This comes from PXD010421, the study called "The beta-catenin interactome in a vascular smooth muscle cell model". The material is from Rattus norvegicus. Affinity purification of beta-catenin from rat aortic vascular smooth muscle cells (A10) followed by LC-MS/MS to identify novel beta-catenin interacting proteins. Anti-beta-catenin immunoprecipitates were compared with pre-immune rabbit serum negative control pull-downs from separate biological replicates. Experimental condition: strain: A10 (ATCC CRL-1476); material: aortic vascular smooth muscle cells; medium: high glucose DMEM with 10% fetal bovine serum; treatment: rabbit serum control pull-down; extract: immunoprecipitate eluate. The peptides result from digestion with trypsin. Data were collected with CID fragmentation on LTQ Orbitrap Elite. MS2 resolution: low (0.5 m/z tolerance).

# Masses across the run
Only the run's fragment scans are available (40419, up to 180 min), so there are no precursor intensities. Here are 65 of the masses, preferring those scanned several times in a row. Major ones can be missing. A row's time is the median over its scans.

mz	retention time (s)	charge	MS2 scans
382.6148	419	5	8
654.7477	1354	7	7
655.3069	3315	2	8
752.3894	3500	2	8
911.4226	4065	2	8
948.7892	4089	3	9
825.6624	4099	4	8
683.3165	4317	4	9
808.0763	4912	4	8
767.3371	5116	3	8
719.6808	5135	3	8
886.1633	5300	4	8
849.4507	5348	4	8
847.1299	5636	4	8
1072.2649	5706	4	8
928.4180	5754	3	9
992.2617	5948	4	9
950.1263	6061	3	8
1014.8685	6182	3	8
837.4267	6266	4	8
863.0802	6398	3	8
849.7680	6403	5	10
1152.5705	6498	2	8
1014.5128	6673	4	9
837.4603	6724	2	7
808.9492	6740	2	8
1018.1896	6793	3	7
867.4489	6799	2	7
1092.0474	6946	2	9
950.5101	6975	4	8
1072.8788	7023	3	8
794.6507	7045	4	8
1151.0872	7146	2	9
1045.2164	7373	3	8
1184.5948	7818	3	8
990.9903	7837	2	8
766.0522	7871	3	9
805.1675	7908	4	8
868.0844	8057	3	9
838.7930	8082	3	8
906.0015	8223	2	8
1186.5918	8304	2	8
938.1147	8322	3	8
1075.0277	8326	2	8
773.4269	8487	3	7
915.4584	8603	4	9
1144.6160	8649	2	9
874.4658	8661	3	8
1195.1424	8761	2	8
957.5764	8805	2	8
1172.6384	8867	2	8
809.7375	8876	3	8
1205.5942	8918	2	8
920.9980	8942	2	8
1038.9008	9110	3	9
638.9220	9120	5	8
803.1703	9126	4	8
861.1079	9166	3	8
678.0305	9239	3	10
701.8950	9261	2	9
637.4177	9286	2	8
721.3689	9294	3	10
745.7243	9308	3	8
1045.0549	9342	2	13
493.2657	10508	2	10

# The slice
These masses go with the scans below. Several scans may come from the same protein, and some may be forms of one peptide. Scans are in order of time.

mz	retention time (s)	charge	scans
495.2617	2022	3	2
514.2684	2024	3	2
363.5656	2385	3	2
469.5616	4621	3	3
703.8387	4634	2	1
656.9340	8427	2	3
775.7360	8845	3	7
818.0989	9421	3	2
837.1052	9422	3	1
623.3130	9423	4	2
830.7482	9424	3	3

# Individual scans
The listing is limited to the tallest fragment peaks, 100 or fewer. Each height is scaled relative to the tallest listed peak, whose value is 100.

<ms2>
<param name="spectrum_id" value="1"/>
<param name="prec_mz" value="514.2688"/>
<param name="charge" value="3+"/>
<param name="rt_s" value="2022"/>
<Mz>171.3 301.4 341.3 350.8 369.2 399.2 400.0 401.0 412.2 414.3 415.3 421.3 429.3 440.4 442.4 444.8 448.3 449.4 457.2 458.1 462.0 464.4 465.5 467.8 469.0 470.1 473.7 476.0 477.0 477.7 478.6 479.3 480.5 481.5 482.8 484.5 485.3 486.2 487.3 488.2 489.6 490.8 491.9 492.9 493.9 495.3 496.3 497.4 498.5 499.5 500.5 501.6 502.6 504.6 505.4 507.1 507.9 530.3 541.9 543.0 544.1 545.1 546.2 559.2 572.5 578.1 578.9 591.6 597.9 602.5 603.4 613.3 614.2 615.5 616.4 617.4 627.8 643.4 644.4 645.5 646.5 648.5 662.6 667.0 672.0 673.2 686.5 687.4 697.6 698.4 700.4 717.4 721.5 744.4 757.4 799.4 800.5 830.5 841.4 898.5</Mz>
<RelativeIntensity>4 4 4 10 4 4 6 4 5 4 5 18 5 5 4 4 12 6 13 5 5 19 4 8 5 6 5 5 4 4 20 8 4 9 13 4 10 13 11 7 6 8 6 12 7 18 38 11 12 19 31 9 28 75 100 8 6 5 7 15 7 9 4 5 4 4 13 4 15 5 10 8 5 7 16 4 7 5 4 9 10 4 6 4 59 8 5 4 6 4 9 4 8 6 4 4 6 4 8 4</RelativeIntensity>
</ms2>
Fragment ions:
672.0 y11++
421.3 y7++
616.4 b11++
543.0 b10++
457.2 y3
603.4 y10++
485.3 b9++
350.8 b6++
700.4 b6
481.5 y12+++
721.5 y12++
841.4 y7
744.4 y6
458.1 y3 iso1
530.3 b4
643.4 b5
898.5 y8
Match: VVHH[Carbamidomethyl]LGPATDFYK
Confidence: uncertain
Competing matches: VVH[Carbamidomethyl]HLGPATDFYK - outside chance
The site of the modification is ambiguous.

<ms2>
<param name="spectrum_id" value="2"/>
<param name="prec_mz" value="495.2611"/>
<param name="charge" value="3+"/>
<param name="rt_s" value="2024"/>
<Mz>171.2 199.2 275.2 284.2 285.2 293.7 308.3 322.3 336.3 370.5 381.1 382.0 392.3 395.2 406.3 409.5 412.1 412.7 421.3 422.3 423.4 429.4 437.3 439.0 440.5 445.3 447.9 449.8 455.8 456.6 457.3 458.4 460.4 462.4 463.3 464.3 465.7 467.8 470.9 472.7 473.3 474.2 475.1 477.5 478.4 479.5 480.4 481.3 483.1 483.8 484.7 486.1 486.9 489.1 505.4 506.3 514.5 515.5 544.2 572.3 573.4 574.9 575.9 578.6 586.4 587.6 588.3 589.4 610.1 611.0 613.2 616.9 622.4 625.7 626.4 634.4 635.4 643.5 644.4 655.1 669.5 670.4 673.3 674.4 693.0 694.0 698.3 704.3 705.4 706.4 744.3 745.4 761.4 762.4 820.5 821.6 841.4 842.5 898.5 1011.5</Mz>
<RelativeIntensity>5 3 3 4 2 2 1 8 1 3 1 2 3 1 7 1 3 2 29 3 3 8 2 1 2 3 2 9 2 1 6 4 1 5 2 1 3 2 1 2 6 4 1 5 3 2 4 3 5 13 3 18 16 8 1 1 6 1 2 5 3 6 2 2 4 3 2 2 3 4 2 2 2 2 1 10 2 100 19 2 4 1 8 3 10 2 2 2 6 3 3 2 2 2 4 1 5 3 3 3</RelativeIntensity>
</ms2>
Fragment ions:
643.5 y11++
421.3 y7++
693.0 y12++
634.4 y11-H2O++
449.8 y8++
429.4 y11+++
322.3 b6++
673.3 y5
406.3 b8++
574.9 y10++
473.3 b4
457.3 y3
572.3 y4
841.4 y7
171.2 a2
586.4 b5
199.2 b2
744.3 y6
898.5 y8
1011.5 y9
674.4 y5 iso1
573.4 y4 iso1
842.5 y7 iso1
Match: VVHHLGPATDFYK
Confidence: secure
Competing matches: n/a

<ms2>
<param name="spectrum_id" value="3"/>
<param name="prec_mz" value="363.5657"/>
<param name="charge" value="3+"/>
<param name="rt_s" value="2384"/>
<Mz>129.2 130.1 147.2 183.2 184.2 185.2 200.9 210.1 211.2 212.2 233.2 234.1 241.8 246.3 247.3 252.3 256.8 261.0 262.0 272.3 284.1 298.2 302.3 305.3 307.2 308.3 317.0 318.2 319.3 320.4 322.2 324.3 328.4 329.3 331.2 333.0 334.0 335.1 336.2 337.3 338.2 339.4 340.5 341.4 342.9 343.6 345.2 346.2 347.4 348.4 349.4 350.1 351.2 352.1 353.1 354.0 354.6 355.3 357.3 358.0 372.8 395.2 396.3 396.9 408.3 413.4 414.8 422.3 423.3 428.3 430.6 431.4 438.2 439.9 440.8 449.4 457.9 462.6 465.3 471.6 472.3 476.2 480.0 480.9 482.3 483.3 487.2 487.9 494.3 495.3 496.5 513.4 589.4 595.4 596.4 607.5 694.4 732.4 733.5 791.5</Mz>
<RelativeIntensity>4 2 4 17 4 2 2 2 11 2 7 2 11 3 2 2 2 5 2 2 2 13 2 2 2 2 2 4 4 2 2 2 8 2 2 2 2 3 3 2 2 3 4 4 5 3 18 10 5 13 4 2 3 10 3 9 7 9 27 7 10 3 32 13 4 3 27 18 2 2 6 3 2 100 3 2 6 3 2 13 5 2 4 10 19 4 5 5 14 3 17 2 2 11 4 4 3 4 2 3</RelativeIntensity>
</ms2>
Fragment ions:
439.9 y8++
396.3 y7++
482.3 y4
422.3 b8++
345.2 y3
496.5 y9++
183.2 a2
494.3 b5
298.2 b3 or y5++
471.6 b9++
595.4 y5
211.2 b2
241.8 y4++
372.8 b7++
596.4 y5 iso1
483.3 y4 iso1
607.5 b6
147.2 y1
395.2 b4
246.3 y2
495.3 b5 iso1
694.4 y6
791.5 y7
Match: PLSPVLHVVK
Confidence: secure
Competing matches: n/a

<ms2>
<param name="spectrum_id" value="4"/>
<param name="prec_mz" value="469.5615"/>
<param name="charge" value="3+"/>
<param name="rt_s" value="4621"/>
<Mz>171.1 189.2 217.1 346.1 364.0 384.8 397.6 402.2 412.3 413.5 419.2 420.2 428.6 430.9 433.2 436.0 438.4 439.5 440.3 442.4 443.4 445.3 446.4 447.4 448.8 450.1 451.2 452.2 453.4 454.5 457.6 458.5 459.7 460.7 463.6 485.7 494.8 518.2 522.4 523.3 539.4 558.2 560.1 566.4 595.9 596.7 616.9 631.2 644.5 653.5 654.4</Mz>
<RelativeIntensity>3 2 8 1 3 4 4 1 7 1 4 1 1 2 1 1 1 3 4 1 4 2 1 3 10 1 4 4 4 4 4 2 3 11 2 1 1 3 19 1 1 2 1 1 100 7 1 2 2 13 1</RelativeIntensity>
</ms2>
Fragment ions:
595.9 y9++
522.4 y8++
653.5 y10++
448.8 y7++
217.1 b2
419.2 y3
384.8 y6++
518.2 y4
189.2 a2
420.2 y3 iso1
Match: TDFFQHLVEDR
Confidence: secure
Competing matches: n/a

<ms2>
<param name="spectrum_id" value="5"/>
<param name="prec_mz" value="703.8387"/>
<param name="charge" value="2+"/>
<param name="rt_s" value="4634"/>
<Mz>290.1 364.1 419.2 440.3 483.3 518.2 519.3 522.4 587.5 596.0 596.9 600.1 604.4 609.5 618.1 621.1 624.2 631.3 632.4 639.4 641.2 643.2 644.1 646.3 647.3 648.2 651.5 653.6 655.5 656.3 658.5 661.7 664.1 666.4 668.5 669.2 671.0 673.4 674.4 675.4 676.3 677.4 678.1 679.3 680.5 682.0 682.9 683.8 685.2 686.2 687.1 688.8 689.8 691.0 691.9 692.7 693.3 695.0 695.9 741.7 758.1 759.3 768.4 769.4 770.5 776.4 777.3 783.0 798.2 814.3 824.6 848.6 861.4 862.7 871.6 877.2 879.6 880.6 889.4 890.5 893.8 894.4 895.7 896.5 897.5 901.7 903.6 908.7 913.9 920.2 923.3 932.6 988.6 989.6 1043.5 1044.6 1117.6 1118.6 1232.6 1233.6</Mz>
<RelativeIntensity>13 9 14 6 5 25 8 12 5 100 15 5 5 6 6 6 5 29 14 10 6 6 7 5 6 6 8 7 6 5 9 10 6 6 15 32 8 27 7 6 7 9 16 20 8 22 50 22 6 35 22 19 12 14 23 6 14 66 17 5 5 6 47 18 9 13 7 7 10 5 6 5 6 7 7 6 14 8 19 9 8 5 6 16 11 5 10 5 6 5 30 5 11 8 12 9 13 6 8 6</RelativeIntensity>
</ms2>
The same neutral mass as scan 4, in a different charge state and at about the same time. Recurring here: that scan's y3, y4, y8++ and y9++.
Fragment ions:
596.0 y9++
695.0 precursor-H2O++
768.4 y6
631.3 y5
518.2 y4
889.4 b7
769.4 y6 iso1
896.5 y7
632.4 y5 iso1
419.2 y3
1117.6 b9
290.1 y2
776.4 b6
1043.5 y8
522.4 y8++
988.6 b8
897.5 y7 iso1
639.4 b5
364.1 b3
890.5 b7 iso1
1044.6 y8 iso1
519.3 y4 iso1
1232.6 b10
989.6 b8 iso1
777.3 b6 iso1
1233.6 b10 iso1
759.3 b6-NH3
861.4 a7
1118.6 b9 iso1
483.3 a4
Match: TDFFQHLVEDR
Confidence: secure
Competing matches: n/a

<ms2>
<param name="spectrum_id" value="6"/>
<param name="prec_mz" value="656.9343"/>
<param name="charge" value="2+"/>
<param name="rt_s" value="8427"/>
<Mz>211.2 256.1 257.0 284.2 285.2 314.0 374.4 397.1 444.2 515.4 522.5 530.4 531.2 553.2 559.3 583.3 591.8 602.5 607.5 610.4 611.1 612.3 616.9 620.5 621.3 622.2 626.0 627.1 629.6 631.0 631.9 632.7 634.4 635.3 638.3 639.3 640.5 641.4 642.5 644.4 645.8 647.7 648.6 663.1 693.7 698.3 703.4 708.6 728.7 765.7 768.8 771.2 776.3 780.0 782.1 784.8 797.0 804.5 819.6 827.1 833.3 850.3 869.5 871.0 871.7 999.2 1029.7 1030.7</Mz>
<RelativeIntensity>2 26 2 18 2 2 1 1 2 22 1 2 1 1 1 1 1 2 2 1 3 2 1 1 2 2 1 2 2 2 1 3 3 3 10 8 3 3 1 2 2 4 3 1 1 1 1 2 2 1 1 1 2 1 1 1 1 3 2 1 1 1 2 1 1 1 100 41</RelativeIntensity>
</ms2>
Fragment ions: nothing assigned
Match: unknown

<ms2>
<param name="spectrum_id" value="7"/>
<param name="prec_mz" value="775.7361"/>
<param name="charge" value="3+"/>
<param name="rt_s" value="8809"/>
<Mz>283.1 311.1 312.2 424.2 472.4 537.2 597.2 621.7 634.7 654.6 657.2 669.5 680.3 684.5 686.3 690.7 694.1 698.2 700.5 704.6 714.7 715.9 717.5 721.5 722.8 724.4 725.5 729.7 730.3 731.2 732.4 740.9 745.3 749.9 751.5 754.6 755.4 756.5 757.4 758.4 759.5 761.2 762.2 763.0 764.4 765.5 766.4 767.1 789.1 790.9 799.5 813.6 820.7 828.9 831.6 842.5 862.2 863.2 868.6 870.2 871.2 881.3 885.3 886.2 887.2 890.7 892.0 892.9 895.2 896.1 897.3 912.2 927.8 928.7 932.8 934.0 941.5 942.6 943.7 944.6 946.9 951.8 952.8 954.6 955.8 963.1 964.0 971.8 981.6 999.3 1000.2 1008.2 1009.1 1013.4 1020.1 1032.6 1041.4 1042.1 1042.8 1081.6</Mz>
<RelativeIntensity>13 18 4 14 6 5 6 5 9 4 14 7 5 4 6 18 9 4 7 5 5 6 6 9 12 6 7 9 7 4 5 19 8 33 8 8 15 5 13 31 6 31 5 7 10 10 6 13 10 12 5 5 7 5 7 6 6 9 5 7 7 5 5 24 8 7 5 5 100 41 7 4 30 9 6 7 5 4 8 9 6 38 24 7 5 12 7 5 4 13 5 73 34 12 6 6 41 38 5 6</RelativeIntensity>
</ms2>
Fragment ions: nothing assigned
Match: none found

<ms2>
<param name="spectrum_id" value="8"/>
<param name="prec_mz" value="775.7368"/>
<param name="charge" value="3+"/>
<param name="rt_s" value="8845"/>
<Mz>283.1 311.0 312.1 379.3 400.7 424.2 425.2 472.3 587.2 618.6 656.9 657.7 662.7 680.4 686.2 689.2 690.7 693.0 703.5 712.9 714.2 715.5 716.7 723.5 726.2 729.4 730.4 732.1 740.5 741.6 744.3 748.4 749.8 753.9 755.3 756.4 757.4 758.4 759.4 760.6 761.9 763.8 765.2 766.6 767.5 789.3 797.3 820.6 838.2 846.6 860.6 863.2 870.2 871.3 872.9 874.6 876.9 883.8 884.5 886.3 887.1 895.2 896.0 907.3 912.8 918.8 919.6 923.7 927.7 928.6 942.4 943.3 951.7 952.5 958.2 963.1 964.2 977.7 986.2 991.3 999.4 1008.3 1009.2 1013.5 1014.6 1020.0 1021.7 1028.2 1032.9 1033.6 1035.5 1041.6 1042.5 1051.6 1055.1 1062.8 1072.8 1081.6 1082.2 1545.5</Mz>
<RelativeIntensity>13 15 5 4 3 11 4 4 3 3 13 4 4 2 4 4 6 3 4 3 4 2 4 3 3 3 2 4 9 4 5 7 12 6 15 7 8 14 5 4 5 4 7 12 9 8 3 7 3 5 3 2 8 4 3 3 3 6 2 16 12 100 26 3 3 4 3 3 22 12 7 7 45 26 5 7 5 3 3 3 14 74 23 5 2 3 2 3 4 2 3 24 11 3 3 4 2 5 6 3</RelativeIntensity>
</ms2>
Fragment ions:
895.2 y16++
1008.3 y18++
951.7 y17++
1041.6 b18++
927.7 b16++
886.3 y16-H2O++ or y16-NH3++
311.0 b2
755.3 b13-H2O++ or b13-NH3++
999.4 y18-H2O++ or y18-NH3++
656.9 b11++
283.1 a2
424.2 b3
789.3 y14++
1013.5 y9
846.6 y15++
472.3 y4
425.2 b3 iso1
587.2 y5
1014.6 y9 iso1
Match: YFILPDSLPLDTLLVDVEPK and a calcium ion in place of two protons (+37.947 Da), position not fixed by the fragments
Confidence: probable
Competing matches: n/a

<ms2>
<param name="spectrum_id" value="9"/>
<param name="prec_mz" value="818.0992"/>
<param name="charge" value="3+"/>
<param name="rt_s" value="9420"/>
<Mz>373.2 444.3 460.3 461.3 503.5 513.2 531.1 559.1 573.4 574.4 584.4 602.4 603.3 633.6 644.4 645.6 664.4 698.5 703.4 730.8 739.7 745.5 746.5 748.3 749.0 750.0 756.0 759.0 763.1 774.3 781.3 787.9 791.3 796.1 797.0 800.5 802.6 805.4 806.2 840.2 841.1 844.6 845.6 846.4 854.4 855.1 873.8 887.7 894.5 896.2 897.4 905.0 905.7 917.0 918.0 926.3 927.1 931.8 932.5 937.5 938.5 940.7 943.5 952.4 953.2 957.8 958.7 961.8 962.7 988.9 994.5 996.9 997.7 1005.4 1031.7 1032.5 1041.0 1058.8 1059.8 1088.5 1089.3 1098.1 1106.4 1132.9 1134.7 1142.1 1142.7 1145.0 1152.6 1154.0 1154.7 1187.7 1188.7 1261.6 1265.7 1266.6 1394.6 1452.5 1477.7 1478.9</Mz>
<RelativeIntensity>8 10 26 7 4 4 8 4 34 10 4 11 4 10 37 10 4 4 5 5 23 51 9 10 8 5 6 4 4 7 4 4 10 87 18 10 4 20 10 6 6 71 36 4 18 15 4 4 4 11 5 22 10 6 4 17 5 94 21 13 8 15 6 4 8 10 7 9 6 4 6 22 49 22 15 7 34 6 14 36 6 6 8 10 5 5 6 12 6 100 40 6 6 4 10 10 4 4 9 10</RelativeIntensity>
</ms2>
Fragment ions:
1154.0 b24++
931.8 b20-H2O++
796.1 b17-H2O++
844.6 y8
745.5 y7
644.4 y6
845.6 y8 iso1
573.4 y5
460.3 y4
1005.4 y20++
905.0 b19++
805.4 b17++
854.4 b18++
926.3 y18++
1031.7 b22-H2O++ or y21-H2O++
940.7 b20++ or y9-NH3
937.5 b10
896.2 b19-H2O++
602.4 b7
957.8 y9
1478.9 b16-H2O iso1
444.3 b5
574.4 y5 iso1
748.3 b16++
633.6 b14++
645.6 y6 iso1
1265.7 b14
961.8 y19++
1477.7 b16-H2O
746.5 y7 iso1
373.2 y3 or b4
531.1 b6
938.5 b10 iso1
461.3 y4 iso1
958.7 y9 iso1
774.3 b9
1187.7 y11
1098.1 y22++
1058.8 y10
994.5 b11
1188.7 y11 iso1
1152.6 b13
840.2 y16++
603.3 b7 iso1
1394.6 b15
513.2 b6-H2O
Match: AVSDASAGDYGSAIETLVTAISLIK
Confidence: secure
Competing matches: n/a

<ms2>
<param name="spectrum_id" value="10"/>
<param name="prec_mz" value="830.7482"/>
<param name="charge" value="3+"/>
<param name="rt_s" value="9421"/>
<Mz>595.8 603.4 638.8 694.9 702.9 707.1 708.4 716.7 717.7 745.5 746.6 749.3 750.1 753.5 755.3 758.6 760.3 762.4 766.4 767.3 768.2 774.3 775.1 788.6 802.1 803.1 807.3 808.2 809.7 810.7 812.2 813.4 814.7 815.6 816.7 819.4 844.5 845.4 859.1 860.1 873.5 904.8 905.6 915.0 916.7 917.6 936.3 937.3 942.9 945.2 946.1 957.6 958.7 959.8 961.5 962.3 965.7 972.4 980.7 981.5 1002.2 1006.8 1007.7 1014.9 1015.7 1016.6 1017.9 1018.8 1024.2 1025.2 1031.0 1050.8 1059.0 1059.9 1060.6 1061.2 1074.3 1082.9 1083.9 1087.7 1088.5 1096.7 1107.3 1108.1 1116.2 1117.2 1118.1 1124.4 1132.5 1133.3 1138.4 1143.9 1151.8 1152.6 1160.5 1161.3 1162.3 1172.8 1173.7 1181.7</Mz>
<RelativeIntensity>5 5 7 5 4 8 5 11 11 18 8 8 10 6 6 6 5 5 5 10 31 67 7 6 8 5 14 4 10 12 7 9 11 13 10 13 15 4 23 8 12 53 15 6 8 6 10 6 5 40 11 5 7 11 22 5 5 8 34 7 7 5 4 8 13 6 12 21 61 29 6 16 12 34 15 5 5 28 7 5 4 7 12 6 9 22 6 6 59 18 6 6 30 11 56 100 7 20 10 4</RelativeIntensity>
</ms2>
Against scan 9, the neutral mass is about 37.95 Da heavier. Recurring here: scan 9's b9, y7, y8 and y9. Shifted by that mass, divided by the ion's charge: scan 9's b16++ to 767.3, b18++ to 873.5, b24++ to 1172.8, y16++ to 859.1, y18++ to 945.2.
Fragment ions:
774.3 b9
1024.2 y20++
1160.5 y23++
945.2 y18++
1059.9 y21++ or b22++
980.7 y19++
859.1 y16++
1117.2 y22++
1172.8 b24++
745.5 y7
844.5 y8
873.5 b18++
716.7 b15++
959.8 b20++
767.3 b16++
1116.2 b23++
746.6 y7 iso1
775.1 b9 iso1
957.6 y9
845.4 y8 iso1
Match: AVSDASAGDYGSAIETLVTAISLIK with a calcium ion in place of two protons (+37.947 Da); the site is not settled
Confidence: probable
Competing matches: n/a

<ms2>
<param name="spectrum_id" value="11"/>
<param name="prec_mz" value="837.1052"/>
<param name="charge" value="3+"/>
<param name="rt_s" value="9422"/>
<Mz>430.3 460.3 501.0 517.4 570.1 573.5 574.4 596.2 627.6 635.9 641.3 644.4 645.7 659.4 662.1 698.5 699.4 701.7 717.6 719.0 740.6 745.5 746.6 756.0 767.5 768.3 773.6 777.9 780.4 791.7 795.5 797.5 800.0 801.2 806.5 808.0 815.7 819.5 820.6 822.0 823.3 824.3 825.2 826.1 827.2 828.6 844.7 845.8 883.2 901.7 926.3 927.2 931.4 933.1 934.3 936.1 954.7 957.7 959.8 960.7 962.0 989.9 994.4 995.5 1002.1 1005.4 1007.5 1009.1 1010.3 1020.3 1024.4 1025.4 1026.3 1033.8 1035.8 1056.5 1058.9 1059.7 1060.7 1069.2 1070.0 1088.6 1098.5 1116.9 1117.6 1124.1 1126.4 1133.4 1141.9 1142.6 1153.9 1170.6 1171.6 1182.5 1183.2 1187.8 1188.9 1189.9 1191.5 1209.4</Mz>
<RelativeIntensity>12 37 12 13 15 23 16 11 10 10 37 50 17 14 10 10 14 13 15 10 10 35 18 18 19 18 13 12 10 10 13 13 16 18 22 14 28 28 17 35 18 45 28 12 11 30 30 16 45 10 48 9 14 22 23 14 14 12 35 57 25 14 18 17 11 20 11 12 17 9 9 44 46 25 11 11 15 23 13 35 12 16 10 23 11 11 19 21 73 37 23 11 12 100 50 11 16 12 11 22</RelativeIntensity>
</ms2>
Fragment ions: nothing assigned
Match: no peptide assigned

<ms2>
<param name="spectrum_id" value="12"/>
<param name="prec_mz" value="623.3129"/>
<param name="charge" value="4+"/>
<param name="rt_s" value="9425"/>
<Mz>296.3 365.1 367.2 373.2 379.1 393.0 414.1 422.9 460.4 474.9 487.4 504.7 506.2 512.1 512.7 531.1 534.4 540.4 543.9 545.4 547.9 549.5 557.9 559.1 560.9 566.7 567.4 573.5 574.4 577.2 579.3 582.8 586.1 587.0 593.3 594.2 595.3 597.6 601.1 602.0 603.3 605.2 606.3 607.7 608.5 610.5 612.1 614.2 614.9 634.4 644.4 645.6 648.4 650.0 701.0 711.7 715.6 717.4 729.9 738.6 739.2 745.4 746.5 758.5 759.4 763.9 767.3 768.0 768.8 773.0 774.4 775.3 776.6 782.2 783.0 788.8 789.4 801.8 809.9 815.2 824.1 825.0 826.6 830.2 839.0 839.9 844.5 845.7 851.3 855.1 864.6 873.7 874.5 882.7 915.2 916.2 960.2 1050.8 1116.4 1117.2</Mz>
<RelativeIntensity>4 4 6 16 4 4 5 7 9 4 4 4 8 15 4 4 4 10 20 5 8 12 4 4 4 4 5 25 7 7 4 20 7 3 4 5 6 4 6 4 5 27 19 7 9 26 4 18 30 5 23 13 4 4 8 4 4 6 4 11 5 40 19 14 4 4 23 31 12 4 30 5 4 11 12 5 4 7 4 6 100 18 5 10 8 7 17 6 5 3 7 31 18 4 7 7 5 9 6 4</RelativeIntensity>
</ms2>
Fragment ions: nothing assigned
Match: unknown

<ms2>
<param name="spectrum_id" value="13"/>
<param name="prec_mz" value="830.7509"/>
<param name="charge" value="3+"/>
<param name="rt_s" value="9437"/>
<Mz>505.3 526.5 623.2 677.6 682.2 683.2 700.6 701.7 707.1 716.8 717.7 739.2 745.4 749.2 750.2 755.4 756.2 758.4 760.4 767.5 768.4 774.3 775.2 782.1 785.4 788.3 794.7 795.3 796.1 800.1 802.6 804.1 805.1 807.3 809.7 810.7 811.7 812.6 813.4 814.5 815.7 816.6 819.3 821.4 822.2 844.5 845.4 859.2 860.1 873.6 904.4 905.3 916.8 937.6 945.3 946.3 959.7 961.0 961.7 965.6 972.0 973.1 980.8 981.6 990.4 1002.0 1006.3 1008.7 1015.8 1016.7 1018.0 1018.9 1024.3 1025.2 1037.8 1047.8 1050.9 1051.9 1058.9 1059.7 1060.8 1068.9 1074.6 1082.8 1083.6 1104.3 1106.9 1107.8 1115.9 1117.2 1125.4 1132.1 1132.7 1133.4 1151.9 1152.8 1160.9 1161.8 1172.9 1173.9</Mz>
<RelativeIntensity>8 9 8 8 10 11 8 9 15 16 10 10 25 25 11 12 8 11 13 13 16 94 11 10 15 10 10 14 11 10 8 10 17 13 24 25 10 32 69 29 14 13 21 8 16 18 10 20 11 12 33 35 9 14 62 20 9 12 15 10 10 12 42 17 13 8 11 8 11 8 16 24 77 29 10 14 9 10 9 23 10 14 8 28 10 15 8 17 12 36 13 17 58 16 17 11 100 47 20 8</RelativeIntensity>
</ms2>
Relative to scan 9, this peptide measures about 37.96 Da heavier. Shared peaks include scan 9's b9, y7 and y8. Shifted by that mass, divided by the ion's charge: that scan's b16++ to 767.5, b18++ to 873.6, b24++ to 1172.9, y16++ to 859.2, y18++ to 945.3.
Fragment ions:
1160.9 y23++
774.3 b9
1024.3 y20++
945.3 y18++
980.8 y19++
1117.2 y22++
749.2 y14++
745.4 y7
1059.7 y21++ or b22++
1172.9 b24++
859.2 y16++
844.5 y8
716.8 b15++
767.5 b16++
873.6 b18++
775.2 b9 iso1
845.4 y8 iso1
916.8 y17++
959.7 b20++
Match: AVSDASAGDYGSAIETLVTAISLIK, carrying a potassium ion in place of a proton (+37.956 Da) at an undetermined site
Confidence: probable
Competing matches: n/a

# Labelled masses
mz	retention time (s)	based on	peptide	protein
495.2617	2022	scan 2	VVHHLGPATDFYK	Sec24b
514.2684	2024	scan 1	VVHH[Carbamidomethyl]LGPATDFYK (uncertain)	Sec24b, if the peptide is right
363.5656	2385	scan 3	PLSPVLHVVK	Sec24b
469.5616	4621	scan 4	TDFFQHLVEDR	Sec24b
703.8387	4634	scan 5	TDFFQHLVEDR	Sec24b
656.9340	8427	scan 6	not assigned	-
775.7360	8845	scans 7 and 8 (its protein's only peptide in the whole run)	YFILPDSLPLDTLLVDVEPK with a calcium ion in place of two protons (+37.947 Da); the site is not settled	Snrpd1 (rests on one peptide)
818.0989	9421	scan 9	AVSDASAGDYGSAIETLVTAISLIK	Cpsf6
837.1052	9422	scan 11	not assigned	-
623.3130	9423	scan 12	not assigned	-
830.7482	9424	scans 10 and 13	AVSDASAGDYGSAIETLVTAISLIK and a potassium ion in place of a proton (+37.956 Da), position not fixed by the fragments	Cpsf6

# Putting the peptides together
- Scans 2, 3, 4 and 5: 3 peptides of SEC24 homolog B, COPII coat complex component (Sec24b, A0ABK0LR69). These scans cover residues 853-865, 1238-1247 and 1254-1264 of its 1284 residues. Scan 1 may belong here too.